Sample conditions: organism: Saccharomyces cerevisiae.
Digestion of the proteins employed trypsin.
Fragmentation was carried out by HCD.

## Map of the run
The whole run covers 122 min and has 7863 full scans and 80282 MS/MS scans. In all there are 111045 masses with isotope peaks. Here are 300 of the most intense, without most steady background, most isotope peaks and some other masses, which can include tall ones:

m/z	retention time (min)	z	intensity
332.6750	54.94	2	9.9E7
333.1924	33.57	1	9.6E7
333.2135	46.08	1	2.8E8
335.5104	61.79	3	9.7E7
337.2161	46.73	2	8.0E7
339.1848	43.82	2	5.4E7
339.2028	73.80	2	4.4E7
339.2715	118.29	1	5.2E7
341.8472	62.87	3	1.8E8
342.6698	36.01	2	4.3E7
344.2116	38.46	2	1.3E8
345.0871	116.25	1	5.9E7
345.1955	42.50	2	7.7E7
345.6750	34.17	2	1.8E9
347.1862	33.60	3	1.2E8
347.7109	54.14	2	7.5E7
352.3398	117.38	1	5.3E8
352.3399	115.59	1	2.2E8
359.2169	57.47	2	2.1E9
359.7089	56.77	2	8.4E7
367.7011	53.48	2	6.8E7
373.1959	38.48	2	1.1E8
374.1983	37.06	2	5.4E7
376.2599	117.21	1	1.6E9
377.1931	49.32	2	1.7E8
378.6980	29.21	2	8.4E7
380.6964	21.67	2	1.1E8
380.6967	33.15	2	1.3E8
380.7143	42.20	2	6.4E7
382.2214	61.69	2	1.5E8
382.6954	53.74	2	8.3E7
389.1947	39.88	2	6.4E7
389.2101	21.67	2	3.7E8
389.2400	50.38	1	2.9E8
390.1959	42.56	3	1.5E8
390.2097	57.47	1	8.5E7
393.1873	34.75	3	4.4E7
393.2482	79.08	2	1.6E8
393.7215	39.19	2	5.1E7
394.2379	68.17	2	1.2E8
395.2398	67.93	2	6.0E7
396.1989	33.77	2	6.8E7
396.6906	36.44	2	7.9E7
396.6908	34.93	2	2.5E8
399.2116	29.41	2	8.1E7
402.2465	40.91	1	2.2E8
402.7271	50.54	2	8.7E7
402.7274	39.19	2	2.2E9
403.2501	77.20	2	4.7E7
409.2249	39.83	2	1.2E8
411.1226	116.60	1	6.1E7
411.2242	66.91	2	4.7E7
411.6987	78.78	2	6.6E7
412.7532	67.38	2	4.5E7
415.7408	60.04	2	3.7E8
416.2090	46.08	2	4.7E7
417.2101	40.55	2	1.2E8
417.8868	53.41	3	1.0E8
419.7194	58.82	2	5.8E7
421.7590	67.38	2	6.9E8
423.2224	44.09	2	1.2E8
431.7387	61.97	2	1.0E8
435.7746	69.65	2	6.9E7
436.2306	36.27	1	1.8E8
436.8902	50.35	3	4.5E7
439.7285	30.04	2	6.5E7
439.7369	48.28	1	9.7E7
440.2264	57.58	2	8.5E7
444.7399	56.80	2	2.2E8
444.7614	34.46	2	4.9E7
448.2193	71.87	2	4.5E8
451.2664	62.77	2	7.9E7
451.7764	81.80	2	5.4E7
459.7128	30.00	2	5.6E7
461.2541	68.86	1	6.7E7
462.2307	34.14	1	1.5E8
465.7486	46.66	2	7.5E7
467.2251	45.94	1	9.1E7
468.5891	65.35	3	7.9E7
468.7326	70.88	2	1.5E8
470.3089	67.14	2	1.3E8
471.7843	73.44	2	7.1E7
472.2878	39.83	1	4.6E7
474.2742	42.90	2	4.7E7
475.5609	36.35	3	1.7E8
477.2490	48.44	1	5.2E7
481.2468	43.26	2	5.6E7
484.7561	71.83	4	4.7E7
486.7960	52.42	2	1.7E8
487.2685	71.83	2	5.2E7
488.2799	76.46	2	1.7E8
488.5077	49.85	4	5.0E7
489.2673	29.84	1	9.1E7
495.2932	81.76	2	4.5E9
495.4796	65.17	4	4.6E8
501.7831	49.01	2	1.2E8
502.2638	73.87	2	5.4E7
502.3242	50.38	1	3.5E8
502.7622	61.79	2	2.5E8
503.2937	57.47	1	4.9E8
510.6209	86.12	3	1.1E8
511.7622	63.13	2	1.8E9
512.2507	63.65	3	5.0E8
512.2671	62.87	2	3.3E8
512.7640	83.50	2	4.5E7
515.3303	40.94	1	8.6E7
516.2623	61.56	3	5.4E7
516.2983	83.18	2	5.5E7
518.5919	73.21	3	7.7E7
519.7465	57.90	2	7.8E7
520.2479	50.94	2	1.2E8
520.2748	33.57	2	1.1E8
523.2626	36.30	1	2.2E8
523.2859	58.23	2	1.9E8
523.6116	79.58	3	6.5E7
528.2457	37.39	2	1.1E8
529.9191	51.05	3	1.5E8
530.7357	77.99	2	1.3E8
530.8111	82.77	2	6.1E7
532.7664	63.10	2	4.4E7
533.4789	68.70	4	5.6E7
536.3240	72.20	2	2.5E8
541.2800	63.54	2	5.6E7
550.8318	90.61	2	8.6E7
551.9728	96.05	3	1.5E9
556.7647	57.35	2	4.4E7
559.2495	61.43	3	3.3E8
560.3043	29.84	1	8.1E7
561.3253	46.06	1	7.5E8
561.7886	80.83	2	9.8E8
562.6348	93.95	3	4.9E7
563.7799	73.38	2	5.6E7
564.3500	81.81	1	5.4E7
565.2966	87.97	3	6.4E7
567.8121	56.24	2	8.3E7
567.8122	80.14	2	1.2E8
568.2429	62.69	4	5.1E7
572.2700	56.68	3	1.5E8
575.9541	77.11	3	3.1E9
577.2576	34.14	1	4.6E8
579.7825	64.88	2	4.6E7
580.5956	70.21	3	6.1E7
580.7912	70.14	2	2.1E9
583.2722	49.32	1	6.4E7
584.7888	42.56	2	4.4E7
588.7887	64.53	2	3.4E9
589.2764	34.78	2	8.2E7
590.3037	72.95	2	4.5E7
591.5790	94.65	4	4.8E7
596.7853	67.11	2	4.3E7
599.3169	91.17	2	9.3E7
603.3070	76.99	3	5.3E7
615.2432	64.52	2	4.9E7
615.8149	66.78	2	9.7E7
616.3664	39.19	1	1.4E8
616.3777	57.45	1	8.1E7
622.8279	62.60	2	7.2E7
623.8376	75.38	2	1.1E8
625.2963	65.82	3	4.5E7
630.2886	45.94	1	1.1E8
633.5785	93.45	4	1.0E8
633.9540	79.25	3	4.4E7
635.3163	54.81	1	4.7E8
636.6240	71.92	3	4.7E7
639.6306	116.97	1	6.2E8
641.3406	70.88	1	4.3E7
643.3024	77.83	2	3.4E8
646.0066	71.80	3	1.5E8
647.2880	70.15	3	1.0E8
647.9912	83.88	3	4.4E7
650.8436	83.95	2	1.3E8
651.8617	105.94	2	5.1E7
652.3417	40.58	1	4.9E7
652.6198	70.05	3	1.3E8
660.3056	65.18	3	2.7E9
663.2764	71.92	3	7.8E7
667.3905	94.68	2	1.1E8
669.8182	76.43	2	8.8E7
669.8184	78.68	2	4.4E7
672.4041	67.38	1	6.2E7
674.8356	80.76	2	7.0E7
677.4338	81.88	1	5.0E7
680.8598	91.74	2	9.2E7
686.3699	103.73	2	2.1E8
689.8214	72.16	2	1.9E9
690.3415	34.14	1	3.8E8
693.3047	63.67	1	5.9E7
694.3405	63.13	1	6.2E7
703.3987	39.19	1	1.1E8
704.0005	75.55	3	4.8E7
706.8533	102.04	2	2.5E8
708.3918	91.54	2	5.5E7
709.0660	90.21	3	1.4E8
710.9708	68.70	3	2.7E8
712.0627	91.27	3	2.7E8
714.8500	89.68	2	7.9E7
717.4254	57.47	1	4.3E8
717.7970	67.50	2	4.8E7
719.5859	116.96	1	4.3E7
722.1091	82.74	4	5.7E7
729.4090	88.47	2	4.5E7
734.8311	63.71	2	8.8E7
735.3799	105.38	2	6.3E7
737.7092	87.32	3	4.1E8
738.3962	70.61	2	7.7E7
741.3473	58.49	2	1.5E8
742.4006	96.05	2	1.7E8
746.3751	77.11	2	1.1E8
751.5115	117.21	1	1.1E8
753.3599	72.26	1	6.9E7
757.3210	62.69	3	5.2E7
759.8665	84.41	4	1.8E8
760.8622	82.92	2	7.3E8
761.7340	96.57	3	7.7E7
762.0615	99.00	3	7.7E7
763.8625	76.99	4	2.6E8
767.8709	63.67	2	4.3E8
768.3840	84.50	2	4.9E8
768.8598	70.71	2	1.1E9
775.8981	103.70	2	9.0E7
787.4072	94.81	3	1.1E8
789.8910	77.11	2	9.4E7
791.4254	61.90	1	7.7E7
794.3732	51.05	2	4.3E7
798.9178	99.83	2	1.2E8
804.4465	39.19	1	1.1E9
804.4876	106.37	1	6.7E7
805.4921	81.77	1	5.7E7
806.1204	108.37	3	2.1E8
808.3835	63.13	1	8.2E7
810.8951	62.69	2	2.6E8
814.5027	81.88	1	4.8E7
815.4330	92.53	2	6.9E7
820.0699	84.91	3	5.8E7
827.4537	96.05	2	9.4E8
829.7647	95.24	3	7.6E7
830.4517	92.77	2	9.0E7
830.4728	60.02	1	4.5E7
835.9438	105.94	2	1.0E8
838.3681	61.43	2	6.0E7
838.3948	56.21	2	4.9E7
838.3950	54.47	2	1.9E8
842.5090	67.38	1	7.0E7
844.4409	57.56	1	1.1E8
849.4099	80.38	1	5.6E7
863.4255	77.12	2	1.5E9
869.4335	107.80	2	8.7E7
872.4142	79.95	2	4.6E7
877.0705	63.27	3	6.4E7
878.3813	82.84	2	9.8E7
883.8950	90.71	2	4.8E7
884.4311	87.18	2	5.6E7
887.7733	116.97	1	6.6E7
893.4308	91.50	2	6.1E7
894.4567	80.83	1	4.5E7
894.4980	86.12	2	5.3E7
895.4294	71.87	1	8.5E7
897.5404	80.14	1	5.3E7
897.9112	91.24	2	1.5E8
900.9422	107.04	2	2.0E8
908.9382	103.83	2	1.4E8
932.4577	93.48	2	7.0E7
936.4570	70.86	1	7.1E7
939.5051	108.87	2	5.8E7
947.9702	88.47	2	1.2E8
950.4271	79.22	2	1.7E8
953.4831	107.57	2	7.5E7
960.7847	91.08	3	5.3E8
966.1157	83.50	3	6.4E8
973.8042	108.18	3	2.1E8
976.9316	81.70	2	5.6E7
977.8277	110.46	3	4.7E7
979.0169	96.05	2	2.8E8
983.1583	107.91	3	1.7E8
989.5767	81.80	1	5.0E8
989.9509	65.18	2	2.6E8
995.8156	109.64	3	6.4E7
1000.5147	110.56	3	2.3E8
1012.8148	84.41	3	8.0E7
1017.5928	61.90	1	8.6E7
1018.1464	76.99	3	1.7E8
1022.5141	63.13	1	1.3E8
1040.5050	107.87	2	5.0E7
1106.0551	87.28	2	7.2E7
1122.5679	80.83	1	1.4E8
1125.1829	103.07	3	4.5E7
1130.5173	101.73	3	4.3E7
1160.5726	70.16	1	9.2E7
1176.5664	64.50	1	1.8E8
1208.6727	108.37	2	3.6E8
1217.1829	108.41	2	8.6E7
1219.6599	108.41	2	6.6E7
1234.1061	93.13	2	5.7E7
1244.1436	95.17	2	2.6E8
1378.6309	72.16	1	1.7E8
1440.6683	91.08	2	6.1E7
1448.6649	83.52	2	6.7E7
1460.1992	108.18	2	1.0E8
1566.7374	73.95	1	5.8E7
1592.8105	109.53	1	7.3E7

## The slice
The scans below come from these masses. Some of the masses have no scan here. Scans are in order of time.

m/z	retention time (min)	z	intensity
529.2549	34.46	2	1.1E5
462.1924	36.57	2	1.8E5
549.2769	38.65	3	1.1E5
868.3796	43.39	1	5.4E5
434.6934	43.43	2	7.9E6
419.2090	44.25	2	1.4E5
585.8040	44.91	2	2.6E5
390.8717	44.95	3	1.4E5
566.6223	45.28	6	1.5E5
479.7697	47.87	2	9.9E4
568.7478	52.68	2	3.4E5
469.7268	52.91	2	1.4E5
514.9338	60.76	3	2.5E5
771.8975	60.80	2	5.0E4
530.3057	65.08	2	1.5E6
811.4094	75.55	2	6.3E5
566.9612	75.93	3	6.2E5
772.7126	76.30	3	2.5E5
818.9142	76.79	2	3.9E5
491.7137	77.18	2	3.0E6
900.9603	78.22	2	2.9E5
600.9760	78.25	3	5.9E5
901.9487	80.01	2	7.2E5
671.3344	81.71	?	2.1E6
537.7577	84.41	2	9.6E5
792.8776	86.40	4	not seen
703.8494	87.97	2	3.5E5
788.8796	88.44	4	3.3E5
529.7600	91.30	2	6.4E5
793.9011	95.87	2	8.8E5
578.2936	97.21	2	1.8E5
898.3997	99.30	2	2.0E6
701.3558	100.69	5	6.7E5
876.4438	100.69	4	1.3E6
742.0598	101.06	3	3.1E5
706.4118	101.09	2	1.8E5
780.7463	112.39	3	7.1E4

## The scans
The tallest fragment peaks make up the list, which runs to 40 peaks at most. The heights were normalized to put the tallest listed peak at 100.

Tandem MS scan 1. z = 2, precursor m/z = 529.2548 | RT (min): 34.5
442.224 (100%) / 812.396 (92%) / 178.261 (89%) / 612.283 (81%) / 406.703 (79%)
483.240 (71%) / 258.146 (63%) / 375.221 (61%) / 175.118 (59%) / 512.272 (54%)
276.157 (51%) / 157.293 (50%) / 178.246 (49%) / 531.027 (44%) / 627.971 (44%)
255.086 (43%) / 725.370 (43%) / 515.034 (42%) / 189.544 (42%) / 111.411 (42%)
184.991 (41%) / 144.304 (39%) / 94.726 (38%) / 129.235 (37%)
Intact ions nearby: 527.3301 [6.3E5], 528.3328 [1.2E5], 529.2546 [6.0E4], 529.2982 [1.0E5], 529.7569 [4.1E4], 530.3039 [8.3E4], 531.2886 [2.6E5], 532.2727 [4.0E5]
Best match: SSASLEHGNR (0.99)
Assignments: 175.118: y1+ | 406.703: y7++ | 442.224: y8++ | 483.240: y4+ | 612.283: y5+ | 725.370: y6+ | 812.396: y7+

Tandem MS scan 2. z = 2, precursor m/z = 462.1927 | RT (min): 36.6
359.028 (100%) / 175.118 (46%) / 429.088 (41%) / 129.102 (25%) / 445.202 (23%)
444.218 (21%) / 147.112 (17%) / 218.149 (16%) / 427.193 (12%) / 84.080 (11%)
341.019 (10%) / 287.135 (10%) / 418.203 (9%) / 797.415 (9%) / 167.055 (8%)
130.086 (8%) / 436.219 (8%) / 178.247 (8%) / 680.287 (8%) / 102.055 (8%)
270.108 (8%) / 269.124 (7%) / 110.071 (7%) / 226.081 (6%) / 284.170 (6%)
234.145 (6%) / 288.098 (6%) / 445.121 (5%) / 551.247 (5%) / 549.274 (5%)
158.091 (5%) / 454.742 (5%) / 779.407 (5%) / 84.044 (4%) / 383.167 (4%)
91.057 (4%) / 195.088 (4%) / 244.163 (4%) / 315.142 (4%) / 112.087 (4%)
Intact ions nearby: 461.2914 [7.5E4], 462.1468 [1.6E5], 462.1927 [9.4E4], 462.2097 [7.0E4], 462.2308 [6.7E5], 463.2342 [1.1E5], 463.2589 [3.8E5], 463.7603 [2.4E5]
Best match: ENEDSMAK (0.99)
Assignments: 84.044: imm E-H2O | 84.080: imm K-NH3 | 102.055: a1+ | 129.102: y1-H2O+ | 130.086: y1-NH3+ | 147.112: y1+ | 218.149: y2+ | 226.081: b2-H2O+ | 436.219: y4+ | 551.247: y5+ | 680.287: y6+

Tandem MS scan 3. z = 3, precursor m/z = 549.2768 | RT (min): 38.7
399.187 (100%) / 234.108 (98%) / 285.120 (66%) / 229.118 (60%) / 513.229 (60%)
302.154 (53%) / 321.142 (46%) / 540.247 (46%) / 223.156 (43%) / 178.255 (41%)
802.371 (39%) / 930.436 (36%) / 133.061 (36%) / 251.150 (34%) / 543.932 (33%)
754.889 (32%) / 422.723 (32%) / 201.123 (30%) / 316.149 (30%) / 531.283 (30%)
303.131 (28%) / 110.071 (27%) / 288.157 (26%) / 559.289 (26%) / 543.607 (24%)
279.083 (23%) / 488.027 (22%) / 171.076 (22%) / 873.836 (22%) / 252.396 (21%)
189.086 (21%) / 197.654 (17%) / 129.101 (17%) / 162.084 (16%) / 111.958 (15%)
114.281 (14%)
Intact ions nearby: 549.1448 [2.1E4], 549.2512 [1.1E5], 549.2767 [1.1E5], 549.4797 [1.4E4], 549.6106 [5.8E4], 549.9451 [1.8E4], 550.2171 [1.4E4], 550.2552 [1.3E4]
Best match: HIQSHIQQDQQQR (0.99)
Assignments: 110.071: imm H | 223.156: a2+ | 251.150: b2+ | 302.154: b5++ | 422.723: b7++ | 543.607: precursor-NH3+++ | 559.289: y4+ | 754.889: y12++ | 802.371: y6+ | 930.436: y7+

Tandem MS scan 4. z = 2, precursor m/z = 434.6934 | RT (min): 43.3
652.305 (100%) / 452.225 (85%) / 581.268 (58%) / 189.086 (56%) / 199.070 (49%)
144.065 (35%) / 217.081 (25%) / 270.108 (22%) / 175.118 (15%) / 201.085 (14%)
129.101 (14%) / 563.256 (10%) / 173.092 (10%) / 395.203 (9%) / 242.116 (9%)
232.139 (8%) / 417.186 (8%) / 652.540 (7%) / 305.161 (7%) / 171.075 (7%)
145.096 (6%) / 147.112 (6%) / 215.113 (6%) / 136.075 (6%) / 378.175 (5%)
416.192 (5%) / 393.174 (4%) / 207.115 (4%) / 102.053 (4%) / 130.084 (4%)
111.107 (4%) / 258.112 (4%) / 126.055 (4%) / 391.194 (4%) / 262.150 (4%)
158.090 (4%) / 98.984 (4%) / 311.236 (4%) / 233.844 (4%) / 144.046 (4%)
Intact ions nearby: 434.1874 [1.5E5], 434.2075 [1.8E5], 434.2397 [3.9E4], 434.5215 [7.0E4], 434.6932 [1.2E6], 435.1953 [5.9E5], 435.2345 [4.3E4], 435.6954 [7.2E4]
Best match: DTAEGYGR (0.99)
Assignments: 136.075: imm Y | 145.096: internal-TA-CO | 158.090: y1-NH3+ | 173.092: internal-TA | 175.118: y1+ | 189.086: a2+ | 199.070: b2-H2O+ | 201.085: internal-AE | 215.113: y2-NH3+ | 217.081: b2+ | 232.139: y2+ | 270.108: b3-H2O+ | 378.175: y3-NH3+ | 395.203: y3+ | 452.225: y4+ | 563.256: y5-H2O+ | 581.268: y5+ | 652.305: y6+

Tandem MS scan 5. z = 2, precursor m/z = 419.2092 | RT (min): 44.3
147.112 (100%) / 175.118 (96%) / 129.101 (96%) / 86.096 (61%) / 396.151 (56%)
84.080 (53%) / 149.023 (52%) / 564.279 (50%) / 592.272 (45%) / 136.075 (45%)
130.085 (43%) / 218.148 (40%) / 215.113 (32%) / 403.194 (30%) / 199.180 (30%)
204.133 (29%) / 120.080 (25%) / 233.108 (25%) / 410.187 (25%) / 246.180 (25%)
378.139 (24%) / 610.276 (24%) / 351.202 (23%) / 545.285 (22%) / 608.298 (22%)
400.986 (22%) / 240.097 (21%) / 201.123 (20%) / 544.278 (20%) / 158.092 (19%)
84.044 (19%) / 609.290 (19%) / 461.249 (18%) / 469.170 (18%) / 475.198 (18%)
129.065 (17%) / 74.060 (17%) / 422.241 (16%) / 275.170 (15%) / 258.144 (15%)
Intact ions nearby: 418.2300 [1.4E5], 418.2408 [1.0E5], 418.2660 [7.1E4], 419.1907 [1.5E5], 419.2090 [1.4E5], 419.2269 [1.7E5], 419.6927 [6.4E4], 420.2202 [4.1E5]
Best match: TNEAFQK (0.50)
Assignments: 74.060: a1+ | 84.044: imm E-H2O | 84.080: imm K-NH3 | 120.080: imm F | 129.101: y1-H2O+ | 130.085: y1-NH3+ | 147.112: y1+ | 258.144: y2-NH3+ | 275.170: y2+ | 422.241: y3+

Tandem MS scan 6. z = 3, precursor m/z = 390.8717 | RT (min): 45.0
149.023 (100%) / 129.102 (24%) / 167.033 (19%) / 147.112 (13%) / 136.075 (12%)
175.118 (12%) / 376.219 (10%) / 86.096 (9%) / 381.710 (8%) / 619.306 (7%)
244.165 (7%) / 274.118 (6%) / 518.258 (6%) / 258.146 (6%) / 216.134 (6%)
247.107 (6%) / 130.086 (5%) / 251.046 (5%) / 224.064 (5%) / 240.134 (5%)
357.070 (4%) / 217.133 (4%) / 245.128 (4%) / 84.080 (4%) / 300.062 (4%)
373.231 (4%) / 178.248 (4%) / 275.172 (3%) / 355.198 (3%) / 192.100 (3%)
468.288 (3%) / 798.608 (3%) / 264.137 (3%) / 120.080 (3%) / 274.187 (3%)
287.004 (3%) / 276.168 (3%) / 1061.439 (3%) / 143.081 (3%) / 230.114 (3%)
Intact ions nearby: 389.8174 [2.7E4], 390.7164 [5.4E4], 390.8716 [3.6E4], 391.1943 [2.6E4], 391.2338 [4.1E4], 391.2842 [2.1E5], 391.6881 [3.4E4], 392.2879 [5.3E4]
Best match: KEPLNEESKP (0.90)
Assignments: 84.080: imm K-NH3 | 86.096: imm L/I | 240.134: b2-H2O+ | 244.165: y2+ | 258.146: b2+ | 355.198: b3+ | 468.288: b4+

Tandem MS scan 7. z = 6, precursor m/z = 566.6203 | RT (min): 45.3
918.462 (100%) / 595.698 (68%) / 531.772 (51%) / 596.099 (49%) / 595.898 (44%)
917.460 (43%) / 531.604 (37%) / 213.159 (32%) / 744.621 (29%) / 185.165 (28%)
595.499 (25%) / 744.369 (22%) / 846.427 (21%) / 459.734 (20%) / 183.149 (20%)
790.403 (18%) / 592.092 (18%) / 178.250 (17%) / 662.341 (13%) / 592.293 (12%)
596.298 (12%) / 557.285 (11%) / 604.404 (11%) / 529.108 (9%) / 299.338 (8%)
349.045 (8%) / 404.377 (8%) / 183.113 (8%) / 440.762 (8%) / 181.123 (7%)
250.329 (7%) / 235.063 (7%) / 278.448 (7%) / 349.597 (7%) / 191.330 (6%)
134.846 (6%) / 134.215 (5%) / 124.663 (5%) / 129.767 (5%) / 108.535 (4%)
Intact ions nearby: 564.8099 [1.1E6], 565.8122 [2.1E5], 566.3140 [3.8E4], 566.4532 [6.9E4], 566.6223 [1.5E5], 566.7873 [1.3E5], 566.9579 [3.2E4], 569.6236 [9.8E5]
Best match: no reliable match

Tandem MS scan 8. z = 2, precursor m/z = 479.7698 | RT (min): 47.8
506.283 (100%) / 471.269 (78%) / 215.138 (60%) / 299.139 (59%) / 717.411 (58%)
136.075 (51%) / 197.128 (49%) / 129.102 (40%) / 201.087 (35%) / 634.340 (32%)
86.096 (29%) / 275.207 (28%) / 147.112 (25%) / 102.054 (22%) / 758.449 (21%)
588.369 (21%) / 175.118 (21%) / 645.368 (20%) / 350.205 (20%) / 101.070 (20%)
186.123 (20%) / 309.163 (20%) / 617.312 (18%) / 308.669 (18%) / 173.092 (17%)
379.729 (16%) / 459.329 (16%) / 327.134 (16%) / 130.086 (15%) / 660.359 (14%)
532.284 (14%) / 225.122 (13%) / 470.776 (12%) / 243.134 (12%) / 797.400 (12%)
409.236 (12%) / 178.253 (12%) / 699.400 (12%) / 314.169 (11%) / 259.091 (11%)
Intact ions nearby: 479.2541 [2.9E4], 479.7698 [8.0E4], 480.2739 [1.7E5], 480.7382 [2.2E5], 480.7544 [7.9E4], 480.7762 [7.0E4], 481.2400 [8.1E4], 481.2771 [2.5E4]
Best match: AELLNDRK (0.95)
Assignments: 86.096: imm L/I | 102.054: imm E | 129.102: y1-H2O+ | 130.086: y1-NH3+ | 147.112: y1+ | 173.092: a2+ | 201.087: b2+ | 314.169: b3+ | 379.729: y6++ | 532.284: y4+ | 645.368: y5+ | 758.449: y6+

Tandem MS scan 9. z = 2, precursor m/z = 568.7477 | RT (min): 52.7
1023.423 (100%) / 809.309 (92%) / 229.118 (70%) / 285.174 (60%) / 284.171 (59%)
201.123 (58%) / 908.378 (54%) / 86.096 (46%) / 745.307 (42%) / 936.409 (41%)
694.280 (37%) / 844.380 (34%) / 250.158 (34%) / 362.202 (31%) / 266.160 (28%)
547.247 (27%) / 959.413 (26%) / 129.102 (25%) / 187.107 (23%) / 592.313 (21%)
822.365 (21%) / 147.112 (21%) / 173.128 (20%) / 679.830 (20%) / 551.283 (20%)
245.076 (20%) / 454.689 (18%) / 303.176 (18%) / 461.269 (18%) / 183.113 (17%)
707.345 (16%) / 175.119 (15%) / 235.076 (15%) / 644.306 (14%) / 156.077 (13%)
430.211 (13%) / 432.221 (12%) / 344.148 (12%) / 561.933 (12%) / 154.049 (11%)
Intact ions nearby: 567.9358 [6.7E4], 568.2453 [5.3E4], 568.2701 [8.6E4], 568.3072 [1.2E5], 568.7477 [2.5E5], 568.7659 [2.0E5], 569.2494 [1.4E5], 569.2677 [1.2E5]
Best match: LDVDM[Oxidation]DEQR (0.99)
Assignments: 86.096: imm L/I | 175.119: y1+ | 201.123: a2+ | 229.118: b2+ | 245.076: internal-DE | 303.176: y2+ | 432.221: y3+ | 454.689: y7++ | 547.247: y4+ | 694.280: y5+ | 745.307: y6-CH4SO+ | 809.309: y6+ | 844.380: y7-CH4SO+ | 908.378: y7+
Probable second peptide in the scan: LSNDDMVTNK, 2+, precursor 568.77. Ions: 147.112: y1+ | 362.202: y3+ | 461.269: y4+ | 592.313: y5+ | 822.365: y7+ | 936.409: y8+

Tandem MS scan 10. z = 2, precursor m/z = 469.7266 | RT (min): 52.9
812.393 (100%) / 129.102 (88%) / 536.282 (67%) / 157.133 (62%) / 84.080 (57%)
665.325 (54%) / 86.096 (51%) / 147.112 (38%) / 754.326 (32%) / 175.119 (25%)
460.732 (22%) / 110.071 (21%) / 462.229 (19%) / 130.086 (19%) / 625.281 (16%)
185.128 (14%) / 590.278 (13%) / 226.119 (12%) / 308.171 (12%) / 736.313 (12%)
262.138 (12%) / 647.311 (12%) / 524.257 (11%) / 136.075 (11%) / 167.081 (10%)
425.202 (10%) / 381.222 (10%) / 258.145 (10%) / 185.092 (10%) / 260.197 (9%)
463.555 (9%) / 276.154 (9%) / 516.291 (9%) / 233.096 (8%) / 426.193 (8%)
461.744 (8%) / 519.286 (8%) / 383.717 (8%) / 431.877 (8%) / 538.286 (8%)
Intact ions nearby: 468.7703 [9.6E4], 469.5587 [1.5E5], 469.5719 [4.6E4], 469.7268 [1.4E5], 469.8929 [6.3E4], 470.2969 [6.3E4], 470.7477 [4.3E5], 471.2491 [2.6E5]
Best match: AIEYADEK (0.80)
Assignments: 84.080: imm K-NH3 | 86.096: imm L/I | 129.102: y1-H2O+ | 130.086: y1-NH3+ | 136.075: imm Y | 147.112: y1+ | 157.133: a2+ | 185.128: b2+ | 258.145: y2-H2O+ | 276.154: y2+ | 425.202: y7-H2O++ | 625.281: y5+ | 736.313: y6-H2O+ | 754.326: y6+

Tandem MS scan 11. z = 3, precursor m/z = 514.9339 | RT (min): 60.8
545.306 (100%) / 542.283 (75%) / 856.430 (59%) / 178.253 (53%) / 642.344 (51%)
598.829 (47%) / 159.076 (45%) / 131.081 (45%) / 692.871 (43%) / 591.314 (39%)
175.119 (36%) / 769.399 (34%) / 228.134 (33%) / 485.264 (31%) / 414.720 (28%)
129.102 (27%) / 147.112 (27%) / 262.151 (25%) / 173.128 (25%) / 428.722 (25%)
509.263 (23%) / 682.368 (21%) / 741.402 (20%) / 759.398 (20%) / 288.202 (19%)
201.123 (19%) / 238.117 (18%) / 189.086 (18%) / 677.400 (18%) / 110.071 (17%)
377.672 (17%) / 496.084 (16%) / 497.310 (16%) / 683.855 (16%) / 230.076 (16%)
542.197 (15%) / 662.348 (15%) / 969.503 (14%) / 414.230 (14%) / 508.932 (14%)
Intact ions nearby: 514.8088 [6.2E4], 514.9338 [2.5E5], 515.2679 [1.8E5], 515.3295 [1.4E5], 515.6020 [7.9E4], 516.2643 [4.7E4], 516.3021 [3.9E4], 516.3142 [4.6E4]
Best match: SATSINLSSHPVSSR (0.99)
Assignments: 110.071: imm H | 131.081: a2+ | 159.076: b2+ | 173.128: internal-SI-CO | 175.119: y1+ | 189.086: internal-TS | 201.123: internal-SI | 228.134: internal-IN | 262.151: y2+ | 428.722: y8++ | 485.264: y9++ | 508.932: precursor-H2O+++ | 509.263: precursor-NH3+++ | 542.283: y10++ | 545.306: y5+ | 598.829: y11++ | 642.344: y12++ | 682.368: y6+ | 683.855: y13-H2O++ | 692.871: y13++ | 769.399: y7+ | 856.430: y8+ | 969.503: y9+

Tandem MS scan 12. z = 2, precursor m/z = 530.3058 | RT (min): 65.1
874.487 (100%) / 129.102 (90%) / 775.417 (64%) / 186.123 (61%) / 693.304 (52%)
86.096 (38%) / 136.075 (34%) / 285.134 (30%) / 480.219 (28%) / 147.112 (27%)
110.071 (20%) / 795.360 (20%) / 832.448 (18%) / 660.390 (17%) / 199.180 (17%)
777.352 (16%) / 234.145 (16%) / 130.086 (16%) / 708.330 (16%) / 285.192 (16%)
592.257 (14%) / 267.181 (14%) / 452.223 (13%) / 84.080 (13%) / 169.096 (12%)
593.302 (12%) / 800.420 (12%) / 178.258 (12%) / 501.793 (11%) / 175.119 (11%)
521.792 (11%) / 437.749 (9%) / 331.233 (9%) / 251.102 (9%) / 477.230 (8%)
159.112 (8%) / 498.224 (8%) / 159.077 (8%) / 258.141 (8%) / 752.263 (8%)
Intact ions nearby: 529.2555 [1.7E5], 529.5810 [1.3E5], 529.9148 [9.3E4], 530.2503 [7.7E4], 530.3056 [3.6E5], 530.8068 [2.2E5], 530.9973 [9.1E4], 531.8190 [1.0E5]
Best match: GKVDELSALK (0.99)
Assignments: 84.080: imm K-NH3 | 86.096: imm L/I | 129.102: y1-H2O+ | 130.086: y1-NH3+ | 147.112: y1+ | 159.077: internal-SA | 169.096: b2-NH3+ | 186.123: b2+ | 267.181: b3-H2O+ | 285.192: b3+ | 331.233: y3+ | 437.749: y8++ | 501.793: y9++ | 521.792: precursor-NH3++ | 660.390: y6+ | 775.417: y7+ | 800.420: b8+ | 874.487: y8+

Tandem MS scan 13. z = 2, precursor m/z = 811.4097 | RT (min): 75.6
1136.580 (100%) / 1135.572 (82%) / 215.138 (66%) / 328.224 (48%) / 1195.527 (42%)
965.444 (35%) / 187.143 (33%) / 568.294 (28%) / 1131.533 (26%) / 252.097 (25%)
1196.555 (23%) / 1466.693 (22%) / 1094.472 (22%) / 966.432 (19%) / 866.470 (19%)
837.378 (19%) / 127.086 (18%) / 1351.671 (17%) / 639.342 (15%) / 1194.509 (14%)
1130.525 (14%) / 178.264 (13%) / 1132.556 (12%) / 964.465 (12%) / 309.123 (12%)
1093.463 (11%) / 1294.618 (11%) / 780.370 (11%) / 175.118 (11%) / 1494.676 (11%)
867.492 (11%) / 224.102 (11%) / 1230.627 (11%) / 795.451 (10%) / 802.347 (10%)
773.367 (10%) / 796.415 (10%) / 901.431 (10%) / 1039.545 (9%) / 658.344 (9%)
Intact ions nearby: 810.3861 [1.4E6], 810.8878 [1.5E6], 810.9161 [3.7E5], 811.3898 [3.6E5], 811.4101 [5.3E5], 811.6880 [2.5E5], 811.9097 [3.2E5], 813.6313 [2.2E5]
Best match: TILVTEGAN[Deamidated]TM[Oxidation]DIAR (0.85)
Assignments: 175.118: y1+ | 187.143: a2+ | 215.138: b2+ | 328.224: b3+ | 837.378: y7+ | 965.444: y9+ | 1094.472: y10+ | 1130.525: b11-H2O+ | 1131.533: b11-NH3+ | 1195.527: y11+ | 1294.618: y12+

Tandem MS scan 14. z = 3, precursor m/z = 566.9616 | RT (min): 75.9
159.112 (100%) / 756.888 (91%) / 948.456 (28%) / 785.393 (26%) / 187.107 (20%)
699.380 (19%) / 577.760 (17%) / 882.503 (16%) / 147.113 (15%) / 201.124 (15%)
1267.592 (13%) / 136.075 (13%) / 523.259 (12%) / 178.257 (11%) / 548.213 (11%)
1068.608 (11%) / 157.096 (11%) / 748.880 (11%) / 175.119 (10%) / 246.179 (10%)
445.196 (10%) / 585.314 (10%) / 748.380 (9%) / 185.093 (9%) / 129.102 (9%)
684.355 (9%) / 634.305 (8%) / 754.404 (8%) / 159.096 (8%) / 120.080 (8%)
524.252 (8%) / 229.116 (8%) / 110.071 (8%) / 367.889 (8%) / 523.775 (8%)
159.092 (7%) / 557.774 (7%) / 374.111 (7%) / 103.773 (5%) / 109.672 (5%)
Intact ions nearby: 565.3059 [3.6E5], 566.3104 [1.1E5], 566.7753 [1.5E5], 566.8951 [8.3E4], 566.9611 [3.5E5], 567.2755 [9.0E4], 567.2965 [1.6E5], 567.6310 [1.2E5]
Best match: SVDLDTWKEEHLVK (0.99)
Assignments: 110.071: imm H | 129.102: y1-H2O+ | 147.113: y1+ | 159.092: imm W | 159.112: a2+ | 187.107: b2+ | 201.124: internal-DL-CO | 229.116: internal-DL | 246.179: y2+ | 445.196: internal-DLDT | 585.314: y9++ | 699.380: y11++ | 748.380: y12-NH3++ | 748.880: y12-NH3++ iso1 | 754.404: y6+ | 756.888: y12++ | 882.503: y7+

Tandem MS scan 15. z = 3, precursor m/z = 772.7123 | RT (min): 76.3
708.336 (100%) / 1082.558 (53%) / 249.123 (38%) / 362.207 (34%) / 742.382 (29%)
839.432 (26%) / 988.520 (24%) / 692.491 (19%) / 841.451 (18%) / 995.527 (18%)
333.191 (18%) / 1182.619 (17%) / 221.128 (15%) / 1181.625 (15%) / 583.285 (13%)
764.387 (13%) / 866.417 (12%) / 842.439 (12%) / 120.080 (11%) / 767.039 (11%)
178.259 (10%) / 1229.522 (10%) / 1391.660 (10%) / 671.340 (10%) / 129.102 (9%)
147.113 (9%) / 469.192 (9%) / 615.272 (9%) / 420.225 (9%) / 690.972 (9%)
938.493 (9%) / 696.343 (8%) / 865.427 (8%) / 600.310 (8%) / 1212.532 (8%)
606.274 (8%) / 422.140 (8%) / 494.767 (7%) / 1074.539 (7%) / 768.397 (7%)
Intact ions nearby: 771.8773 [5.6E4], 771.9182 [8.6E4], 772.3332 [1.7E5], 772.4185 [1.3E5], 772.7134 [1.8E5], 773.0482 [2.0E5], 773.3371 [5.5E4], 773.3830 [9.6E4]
Best match: EAVYHLEQGDSVFVAAHTSAGK (0.90)
Assignments: 120.080: imm F | 129.102: y1-H2O+ | 147.113: y1+ | 362.207: y4+ | 494.767: y10++ | 583.285: y6-NH3+ | 600.310: y6+ | 606.274: b11-H2O++ | 615.272: b11++ | 671.340: y7+ | 742.382: y8+ | 767.039: precursor-NH3+++ | 841.451: y9+ | 988.520: y10+ | 1212.532: b11-NH3+ | 1229.522: b11+

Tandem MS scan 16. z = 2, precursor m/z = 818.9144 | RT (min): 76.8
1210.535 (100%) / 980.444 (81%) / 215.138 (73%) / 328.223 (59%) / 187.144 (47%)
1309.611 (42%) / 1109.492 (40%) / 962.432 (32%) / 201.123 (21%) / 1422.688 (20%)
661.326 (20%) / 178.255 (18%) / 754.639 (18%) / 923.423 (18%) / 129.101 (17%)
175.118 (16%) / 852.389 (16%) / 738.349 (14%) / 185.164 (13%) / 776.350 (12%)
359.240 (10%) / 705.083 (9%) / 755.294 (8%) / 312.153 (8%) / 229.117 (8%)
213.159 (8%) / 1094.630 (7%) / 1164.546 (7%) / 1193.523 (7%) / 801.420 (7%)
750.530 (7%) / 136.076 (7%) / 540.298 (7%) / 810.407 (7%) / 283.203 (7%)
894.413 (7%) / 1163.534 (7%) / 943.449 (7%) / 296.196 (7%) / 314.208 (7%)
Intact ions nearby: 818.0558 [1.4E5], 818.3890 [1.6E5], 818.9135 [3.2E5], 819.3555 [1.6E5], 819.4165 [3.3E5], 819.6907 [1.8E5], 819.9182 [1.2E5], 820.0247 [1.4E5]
Against scan 13, the neutral mass is about 15.01 Da heavier. Shared peaks include scan 13's b2+, b3+ and y1+. Shifted by that mass: that scan's y7+ to 852.389, y9+ to 980.444, y10+ to 1109.492, y11+ to 1210.535, y12+ to 1309.611.
Best match: TILVTEGANTM[Dioxidation]DIAR (0.85)
Assignments: 175.118: y1+ | 185.164: internal-LV-CO | 187.144: a2+ | 201.123: internal-VT | 213.159: internal-LV | 215.138: b2+ | 229.117: internal-DI | 296.196: internal-LVT-H2O | 314.208: internal-LVT | 328.223: b3+ | 359.240: y3+ | 738.349: y6+ | 810.407: precursor-NH3++ | 852.389: y7+ | 923.423: y8+ | 962.432: y9-H2O+ | 980.444: y9+ | 1109.492: y10+ | 1193.523: y11-NH3+ | 1210.535: y11+ | 1309.611: y12+ | 1422.688: y13+

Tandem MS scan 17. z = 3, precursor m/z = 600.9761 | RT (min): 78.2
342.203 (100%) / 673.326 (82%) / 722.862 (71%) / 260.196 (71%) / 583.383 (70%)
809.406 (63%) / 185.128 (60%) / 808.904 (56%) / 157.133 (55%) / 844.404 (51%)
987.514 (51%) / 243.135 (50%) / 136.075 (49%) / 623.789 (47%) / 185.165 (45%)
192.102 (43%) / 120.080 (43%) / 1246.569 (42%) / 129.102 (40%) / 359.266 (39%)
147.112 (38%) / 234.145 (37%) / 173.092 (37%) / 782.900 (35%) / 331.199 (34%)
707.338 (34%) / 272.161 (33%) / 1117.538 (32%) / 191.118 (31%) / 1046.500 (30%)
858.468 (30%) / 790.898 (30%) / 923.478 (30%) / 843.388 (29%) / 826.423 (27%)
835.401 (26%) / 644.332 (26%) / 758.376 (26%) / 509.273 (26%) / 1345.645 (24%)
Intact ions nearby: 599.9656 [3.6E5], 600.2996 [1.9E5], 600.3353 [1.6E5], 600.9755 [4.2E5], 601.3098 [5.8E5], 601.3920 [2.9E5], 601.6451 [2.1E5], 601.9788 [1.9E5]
Best match: LATAVVEATTHFDNPSK (0.99)
Assignments: 120.080: imm F | 129.102: y1-H2O+ | 147.112: y1+ | 157.133: a2+ | 173.092: internal-AT | 185.128: b2+ | 234.145: y2+ | 272.161: internal-TAV | 331.199: y3+ | 623.789: y11++ | 673.326: y12++ | 707.338: y6+ | 722.862: y13++ | 758.376: y14++ | 808.904: y15++ | 809.406: y15++ iso1 | 835.401: y16-H2O++ | 844.404: y7+ | 1046.500: y9+ | 1117.538: y10+ | 1246.569: y11+ | 1345.645: y12+

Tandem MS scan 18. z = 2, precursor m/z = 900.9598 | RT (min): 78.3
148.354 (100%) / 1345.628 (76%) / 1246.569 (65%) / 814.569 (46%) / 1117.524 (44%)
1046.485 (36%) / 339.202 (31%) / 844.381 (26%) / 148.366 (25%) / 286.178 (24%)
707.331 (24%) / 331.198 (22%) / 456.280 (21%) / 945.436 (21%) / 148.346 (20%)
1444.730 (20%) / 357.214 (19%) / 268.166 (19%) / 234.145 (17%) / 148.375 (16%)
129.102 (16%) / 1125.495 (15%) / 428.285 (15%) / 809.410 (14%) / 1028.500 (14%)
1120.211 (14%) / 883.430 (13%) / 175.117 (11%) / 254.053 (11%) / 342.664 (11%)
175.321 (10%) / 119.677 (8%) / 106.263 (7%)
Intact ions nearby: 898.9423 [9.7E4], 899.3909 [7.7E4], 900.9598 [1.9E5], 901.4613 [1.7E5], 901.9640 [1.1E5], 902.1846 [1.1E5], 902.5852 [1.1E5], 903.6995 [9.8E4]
Same neutral mass as scan 17, in a different charge state and at about the same time. Recurring here: that scan's y2+, y3+, y6+, y9+, y10+, y11+ and y12+.
Best match: LATAVVEATTHFDNPSK (0.99)
Assignments: 129.102: y1-H2O+ | 234.145: y2+ | 268.166: b3-H2O+ | 286.178: b3+ | 331.198: y3+ | 339.202: b4-H2O+ | 357.214: b4+ | 428.285: a5+ | 456.280: b5+ | 707.331: y6+ | 844.381: y7+ | 945.436: y8+ | 1046.485: y9+ | 1117.524: y10+ | 1246.569: y11+ | 1345.628: y12+ | 1444.730: y13+

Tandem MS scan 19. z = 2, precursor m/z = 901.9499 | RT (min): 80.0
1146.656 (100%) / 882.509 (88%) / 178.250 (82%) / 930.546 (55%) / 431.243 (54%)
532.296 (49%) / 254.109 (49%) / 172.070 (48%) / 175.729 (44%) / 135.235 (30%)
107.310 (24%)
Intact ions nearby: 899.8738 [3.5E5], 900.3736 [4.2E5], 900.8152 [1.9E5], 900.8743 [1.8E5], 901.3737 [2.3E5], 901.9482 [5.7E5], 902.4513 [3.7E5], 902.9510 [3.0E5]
Best match: GNVEEQTDALTITHFK (0.90)
Assignments: 172.070: b2+ | 254.109: b3-NH3+ | 431.243: y3+ | 532.296: y4+ | 930.546: y8+

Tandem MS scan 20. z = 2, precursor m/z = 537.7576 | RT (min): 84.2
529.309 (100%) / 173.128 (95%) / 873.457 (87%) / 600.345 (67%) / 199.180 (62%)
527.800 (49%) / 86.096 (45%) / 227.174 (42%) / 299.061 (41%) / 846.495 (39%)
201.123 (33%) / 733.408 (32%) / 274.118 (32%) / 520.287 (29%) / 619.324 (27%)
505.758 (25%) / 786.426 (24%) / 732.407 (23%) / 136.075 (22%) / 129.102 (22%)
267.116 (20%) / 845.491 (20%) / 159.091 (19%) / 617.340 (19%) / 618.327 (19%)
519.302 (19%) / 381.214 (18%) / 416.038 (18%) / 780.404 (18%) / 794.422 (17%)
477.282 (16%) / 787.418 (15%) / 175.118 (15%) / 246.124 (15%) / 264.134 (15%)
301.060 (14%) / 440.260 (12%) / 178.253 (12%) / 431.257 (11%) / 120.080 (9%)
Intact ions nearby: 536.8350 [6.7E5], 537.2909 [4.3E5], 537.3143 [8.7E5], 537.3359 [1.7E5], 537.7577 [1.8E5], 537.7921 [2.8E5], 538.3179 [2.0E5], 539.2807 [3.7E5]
Best match: M[Oxidation]FYWVNAK (0.90)
Assignments: 120.080: imm F | 129.102: y1-H2O+ | 136.075: imm Y | 159.091: imm W | 201.123: y2-NH3+ | 267.116: a2+ | 431.257: y4+ | 505.758: precursor-CH4SO++ | 617.340: y5+ | 780.404: y6+

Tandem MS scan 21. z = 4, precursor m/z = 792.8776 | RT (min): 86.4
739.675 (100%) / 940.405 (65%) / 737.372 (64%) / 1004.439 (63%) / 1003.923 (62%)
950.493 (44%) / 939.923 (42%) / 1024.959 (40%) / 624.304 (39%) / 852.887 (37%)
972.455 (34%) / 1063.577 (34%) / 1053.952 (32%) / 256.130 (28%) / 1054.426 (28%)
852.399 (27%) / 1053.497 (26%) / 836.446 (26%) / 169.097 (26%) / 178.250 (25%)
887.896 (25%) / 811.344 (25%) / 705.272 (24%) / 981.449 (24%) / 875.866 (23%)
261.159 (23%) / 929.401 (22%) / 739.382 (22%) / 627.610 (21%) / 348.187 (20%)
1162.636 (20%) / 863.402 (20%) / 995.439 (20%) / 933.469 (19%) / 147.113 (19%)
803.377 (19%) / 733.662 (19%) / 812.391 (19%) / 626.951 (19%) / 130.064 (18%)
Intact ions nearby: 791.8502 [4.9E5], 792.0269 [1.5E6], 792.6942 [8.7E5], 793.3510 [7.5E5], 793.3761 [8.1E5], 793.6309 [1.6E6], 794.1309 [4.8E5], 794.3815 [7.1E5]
Best match: SM[Oxidation]QGVYHNHHNSVNQEQVLNVLFENSK (0.90)
Assignments: 147.113: y1+ | 348.187: y3+ | 624.304: y5+ | 737.372: y6+ | 811.344: b14++ | 836.446: y7+ | 933.469: y8-NH3+ | 950.493: y8+ | 1003.923: b17++ | 1063.577: y9+ | 1162.636: y10+

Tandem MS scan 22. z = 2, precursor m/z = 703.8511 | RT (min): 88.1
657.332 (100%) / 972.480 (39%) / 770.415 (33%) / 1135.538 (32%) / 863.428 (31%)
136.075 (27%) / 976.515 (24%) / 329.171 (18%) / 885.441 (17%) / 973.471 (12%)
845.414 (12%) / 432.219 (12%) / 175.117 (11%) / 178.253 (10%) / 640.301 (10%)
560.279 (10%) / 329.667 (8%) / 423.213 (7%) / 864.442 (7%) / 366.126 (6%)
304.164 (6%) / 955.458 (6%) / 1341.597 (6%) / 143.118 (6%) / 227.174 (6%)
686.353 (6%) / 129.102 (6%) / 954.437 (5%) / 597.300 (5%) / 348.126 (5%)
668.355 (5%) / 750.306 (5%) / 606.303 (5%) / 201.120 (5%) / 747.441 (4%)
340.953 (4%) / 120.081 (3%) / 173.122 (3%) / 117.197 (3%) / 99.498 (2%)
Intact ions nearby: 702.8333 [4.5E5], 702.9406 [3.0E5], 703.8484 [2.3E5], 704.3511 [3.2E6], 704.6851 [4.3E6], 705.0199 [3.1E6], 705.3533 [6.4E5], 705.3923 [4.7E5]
Best match: SAIYSDLPQQER (0.99)
Assignments: 136.075: imm Y | 175.117: y1+ | 304.164: y2+ | 432.219: y3+ | 560.279: y4+ | 640.301: y5-NH3+ | 657.332: y5+ | 770.415: y6+ | 885.441: y7+ | 955.458: y8-NH3+ | 972.480: y8+ | 1135.538: y9+

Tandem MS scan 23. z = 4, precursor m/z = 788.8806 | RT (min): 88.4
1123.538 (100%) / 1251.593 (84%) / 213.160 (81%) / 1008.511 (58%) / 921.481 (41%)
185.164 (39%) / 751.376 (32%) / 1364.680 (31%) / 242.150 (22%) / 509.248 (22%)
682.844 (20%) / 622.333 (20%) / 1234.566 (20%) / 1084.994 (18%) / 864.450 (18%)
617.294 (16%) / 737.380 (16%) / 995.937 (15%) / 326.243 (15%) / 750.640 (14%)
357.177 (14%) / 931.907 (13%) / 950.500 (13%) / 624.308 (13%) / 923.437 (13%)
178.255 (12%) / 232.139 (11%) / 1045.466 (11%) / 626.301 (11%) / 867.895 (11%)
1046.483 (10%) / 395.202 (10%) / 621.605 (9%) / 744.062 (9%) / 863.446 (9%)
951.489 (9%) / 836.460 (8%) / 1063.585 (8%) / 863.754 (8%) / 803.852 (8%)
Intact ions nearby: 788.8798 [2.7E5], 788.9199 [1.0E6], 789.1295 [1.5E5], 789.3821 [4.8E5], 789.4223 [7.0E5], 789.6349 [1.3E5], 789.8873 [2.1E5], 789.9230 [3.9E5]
Relative to scan 21, the neutral mass is about 15.99 Da lighter. The peaks in common include that scan's y5+, y6+, y7+, y8+ and y9+. Shifted by that mass, divided by the ion's charge: scan 21's b17++ to 995.937.
Best match: SMQGVYHNHHNSVNQEQVLNVLFENSK (0.90)
Assignments: 621.605: b16+++ | 624.308: y5+ | 737.380: y6+ | 836.460: y7+ | 931.907: b16++ | 950.500: y8+ | 995.937: b17++ | 1045.466: b18++ | 1063.585: y9+
Probable second peptide in the scan: VLIQDSGLELNYGR, 2+, precursor 788.92. Ions: 213.160: b2+ | 232.139: y2+ | 326.243: b3+ | 509.248: y4+ | 622.333: y5+ | 751.376: y6+ | 921.481: y8+ | 1008.511: y9+ | 1123.538: y10+ | 1364.680: y12+

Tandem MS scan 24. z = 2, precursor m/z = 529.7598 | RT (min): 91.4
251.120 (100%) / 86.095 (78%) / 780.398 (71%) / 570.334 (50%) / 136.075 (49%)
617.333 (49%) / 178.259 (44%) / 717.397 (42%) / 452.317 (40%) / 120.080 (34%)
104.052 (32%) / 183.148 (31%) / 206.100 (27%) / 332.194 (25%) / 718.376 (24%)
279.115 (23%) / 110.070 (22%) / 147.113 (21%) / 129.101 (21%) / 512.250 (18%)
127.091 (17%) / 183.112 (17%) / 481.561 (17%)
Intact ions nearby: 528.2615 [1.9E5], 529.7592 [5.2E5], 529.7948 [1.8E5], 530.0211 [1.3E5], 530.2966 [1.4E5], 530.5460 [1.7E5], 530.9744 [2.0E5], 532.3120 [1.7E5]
Best match: MFYWVNAK (0.95)
Assignments: 104.052: imm M | 120.080: imm F | 129.101: y1-H2O+ | 136.075: imm Y | 147.113: y1+ | 251.120: a2+ | 279.115: b2+ | 332.194: y3+ | 617.333: y5+ | 780.398: y6+

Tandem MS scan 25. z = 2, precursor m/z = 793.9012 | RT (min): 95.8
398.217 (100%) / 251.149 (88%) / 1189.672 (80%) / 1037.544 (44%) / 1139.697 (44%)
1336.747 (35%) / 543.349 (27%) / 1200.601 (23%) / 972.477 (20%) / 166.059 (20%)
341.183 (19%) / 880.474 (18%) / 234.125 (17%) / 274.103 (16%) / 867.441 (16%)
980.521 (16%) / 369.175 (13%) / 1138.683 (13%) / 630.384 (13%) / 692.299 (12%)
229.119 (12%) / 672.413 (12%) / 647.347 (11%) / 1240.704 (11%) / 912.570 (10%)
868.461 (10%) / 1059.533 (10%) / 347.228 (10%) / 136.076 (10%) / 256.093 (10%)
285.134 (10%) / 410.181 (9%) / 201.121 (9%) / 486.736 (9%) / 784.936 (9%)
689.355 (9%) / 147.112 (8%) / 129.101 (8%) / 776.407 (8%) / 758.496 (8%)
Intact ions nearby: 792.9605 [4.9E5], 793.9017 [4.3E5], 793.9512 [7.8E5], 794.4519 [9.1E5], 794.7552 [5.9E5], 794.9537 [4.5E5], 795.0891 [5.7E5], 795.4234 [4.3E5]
Best match: EGSLYGIEDYTVLK (0.90)
Assignments: 129.101: y1-H2O+ | 136.076: imm Y | 147.112: y1+ | 256.093: b3-H2O+ | 274.103: b3+ | 369.175: b4-H2O+ | 867.441: y7+ | 980.521: y8+ | 1037.544: y9+ | 1200.601: y10+

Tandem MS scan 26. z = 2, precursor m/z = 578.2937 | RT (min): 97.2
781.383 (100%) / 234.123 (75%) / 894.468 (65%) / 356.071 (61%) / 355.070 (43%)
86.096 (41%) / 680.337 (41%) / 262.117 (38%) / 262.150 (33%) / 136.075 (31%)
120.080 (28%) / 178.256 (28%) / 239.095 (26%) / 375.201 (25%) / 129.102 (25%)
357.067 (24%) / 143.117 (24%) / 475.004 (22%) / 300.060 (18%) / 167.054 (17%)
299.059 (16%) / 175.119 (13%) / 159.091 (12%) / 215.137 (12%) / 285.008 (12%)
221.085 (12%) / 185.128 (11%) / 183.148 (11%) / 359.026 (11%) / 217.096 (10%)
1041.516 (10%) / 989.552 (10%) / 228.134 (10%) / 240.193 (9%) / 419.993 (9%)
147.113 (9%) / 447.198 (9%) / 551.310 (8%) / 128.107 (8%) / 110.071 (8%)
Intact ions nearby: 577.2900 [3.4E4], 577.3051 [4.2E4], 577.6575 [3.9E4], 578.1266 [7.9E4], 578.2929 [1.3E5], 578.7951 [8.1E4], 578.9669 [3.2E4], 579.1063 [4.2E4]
Best match: NFITGFVDSR (0.99)
Assignments: 86.096: imm L/I | 120.080: imm F | 175.119: y1+ | 215.137: internal-IT | 234.123: a2+ | 262.117: b2+ | 262.150: y2+ | 375.201: b3+ | 680.337: b6+ | 781.383: y7+ | 894.468: y8+

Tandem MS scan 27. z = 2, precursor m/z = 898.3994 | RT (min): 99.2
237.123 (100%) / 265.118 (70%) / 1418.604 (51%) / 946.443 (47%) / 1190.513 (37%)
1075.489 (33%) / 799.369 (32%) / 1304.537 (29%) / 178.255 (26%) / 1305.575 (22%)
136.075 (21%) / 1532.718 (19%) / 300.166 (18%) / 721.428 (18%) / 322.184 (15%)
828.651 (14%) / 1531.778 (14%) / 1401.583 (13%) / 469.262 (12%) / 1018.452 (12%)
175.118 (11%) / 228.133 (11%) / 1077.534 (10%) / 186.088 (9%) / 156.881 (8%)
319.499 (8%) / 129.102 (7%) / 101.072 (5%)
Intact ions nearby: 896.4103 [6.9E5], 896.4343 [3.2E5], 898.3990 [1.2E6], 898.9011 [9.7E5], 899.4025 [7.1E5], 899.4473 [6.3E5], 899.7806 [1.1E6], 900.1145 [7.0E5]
Best match: TYLNNDEFSNEFFR (0.99)
Assignments: 136.075: imm Y | 175.118: y1+ | 228.133: internal-LN | 237.123: a2+ | 265.118: b2+ | 322.184: y2+ | 469.262: y3+ | 799.369: y6+ | 946.443: y7+ | 1075.489: y8+ | 1190.513: y9+ | 1304.537: y10+ | 1401.583: y11-NH3+ | 1418.604: y11+

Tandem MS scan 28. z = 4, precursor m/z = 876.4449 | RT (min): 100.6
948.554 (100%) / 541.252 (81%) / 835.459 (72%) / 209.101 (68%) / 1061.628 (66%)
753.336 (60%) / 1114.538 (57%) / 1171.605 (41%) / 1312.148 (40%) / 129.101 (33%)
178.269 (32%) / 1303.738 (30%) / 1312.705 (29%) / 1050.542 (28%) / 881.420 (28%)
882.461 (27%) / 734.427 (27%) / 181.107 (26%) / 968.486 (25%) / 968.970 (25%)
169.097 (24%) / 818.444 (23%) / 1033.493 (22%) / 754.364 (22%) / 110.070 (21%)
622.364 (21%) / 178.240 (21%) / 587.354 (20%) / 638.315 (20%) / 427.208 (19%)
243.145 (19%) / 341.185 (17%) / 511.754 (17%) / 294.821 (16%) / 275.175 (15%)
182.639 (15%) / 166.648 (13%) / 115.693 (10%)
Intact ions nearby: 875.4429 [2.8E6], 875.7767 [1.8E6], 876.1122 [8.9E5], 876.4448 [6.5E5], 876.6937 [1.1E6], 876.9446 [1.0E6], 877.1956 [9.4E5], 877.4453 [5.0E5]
Best match: HAFANPDKPALIYEADDESDNKIITFGELLR (0.90)
Assignments: 110.070: imm H | 169.097: internal-PA | 181.107: a2+ | 209.101: b2+ | 243.145: internal-NK | 427.208: b4+ | 541.252: b5+ | 587.354: y5+ | 638.315: b6+ | 734.427: y6+ | 753.336: b7+ | 818.444: y7-NH3+ | 835.459: y7+ | 881.420: b8+ | 948.554: y8+ | 968.486: y17++ | 1061.628: y9+ | 1114.538: y19++

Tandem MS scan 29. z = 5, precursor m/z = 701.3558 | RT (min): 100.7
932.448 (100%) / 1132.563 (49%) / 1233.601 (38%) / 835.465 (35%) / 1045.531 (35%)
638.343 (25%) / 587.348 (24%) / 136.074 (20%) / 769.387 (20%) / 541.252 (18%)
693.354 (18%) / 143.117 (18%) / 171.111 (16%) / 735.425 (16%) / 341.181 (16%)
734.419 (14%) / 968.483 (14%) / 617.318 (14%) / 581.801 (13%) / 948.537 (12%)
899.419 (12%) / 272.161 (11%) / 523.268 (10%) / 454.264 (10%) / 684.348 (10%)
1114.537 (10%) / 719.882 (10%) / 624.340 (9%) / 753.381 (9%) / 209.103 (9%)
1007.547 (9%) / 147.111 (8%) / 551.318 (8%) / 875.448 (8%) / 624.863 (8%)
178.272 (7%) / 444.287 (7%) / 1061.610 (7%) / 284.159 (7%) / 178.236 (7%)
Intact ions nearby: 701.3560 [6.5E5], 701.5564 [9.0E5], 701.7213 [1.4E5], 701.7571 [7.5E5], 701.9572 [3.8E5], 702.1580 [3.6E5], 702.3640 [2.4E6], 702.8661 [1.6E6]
Same neutral mass as scan 28, in a different charge state and at about the same time. Shared peaks include that scan's b2+, b5+, y5+, y6+, y7+, y8+, y17++ and y19++.
Best match: HAFANPDKPALIYEADDESDNKIITFGELLR (0.90)
Assignments: 136.074: imm Y | 209.103: b2+ | 341.181: internal-PDK | 523.268: b14+++ | 541.252: b5+ | 581.801: b11++ | 587.348: y5+ | 638.343: b12++ | 719.882: b13++ | 734.419: y6+ | 835.465: y7+ | 875.448: y15++ | 948.537: y8+ | 968.483: y17++ | 1114.537: y19++

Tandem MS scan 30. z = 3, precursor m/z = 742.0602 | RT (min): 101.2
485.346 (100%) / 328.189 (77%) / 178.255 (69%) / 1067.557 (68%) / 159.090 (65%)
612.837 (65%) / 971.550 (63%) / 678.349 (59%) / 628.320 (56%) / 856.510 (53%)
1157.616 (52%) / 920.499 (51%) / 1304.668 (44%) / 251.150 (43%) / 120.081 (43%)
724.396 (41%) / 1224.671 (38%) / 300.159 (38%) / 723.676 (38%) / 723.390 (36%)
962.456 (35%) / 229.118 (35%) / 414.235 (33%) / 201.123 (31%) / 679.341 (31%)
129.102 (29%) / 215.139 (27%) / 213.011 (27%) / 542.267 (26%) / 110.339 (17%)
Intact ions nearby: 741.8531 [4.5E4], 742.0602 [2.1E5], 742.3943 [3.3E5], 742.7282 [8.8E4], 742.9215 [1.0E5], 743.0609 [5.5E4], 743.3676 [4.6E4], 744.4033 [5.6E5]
Best match: LHGLQELEFWDEEIPIKK (0.90)
Assignments: 120.081: imm F | 129.102: y1-H2O+ | 159.090: imm W | 251.150: b2+ | 485.346: y4+ | 678.349: b6+ | 856.510: y7+ | 920.499: b8+ | 971.550: y8+ | 1067.557: b9+ | 1157.616: y9+ | 1304.668: y10+

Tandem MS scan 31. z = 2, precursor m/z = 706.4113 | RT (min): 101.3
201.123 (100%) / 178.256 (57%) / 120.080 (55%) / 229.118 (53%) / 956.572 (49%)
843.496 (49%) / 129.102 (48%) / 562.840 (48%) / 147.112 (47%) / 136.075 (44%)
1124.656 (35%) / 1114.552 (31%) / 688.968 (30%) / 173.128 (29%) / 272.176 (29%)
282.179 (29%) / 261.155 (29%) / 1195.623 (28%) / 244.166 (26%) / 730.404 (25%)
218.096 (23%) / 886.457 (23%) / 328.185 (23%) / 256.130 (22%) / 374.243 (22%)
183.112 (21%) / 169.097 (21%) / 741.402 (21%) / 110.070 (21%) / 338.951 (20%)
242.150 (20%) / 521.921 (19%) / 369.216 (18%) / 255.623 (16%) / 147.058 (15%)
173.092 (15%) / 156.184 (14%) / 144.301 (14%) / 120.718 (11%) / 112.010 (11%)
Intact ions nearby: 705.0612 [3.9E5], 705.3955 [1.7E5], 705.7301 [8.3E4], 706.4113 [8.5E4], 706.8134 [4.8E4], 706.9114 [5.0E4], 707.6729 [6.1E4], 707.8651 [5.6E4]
Best match: LSSPALLQEVLNK (0.99)
Assignments: 129.102: y1-H2O+ | 147.112: y1+ | 173.128: a2+ | 183.112: b2-H2O+ | 201.123: b2+ | 256.130: internal-SPA | 261.155: y2+ | 282.179: internal-PAL | 374.243: y3+ | 562.840: y10++ | 730.404: y6+ | 843.496: y7+ | 956.572: y8+ | 1124.656: y10+

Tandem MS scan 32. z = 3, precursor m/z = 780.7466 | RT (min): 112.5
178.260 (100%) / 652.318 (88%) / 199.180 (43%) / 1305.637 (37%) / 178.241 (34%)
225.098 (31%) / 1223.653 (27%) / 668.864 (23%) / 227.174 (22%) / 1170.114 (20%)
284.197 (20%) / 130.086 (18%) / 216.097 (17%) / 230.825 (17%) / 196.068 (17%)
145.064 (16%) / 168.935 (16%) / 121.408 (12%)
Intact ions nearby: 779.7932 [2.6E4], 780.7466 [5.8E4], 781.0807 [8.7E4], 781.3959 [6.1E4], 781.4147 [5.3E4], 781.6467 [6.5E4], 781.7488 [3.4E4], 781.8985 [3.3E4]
Best match: unknown

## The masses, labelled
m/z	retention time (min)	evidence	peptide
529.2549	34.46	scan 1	SSASLEHGNR
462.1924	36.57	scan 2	ENEDSMAK
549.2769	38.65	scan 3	HIQSHIQQDQQQR
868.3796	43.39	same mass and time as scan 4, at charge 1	DTAEGYGR
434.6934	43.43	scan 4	DTAEGYGR
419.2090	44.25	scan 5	TNEAFQK (only a guess)
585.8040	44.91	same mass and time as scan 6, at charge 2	KEPLNEESKP
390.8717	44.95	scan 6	KEPLNEESKP
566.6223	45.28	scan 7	unlabelled
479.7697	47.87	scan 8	AELLNDRK
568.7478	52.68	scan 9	LDVDM[Oxidation]DEQR
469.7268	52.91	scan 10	AIEYADEK (uncertain)
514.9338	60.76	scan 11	SATSINLSSHPVSSR
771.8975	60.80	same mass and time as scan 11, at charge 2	SATSINLSSHPVSSR
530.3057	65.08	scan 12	GKVDELSALK
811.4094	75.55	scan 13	TILVTEGAN[Deamidated]TM[Oxidation]DIAR
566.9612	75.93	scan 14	SVDLDTWKEEHLVK
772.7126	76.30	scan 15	EAVYHLEQGDSVFVAAHTSAGK
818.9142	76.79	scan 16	TILVTEGANTM[Dioxidation]DIAR
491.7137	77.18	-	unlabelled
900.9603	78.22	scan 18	LATAVVEATTHFDNPSK
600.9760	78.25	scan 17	LATAVVEATTHFDNPSK
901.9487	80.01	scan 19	GNVEEQTDALTITHFK
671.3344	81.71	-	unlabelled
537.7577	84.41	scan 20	M[Oxidation]FYWVNAK
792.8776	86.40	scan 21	SM[Oxidation]QGVYHNHHNSVNQEQVLNVLFENSK
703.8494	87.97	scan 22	SAIYSDLPQQER
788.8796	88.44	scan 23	SMQGVYHNHHNSVNQEQVLNVLFENSK
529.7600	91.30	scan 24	MFYWVNAK
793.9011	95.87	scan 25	EGSLYGIEDYTVLK
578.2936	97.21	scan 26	NFITGFVDSR
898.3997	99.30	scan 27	TYLNNDEFSNEFFR
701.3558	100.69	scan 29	HAFANPDKPALIYEADDESDNKIITFGELLR
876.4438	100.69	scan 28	HAFANPDKPALIYEADDESDNKIITFGELLR
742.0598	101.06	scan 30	LHGLQELEFWDEEIPIKK
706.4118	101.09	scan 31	LSSPALLQEVLNK
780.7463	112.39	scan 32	unlabelled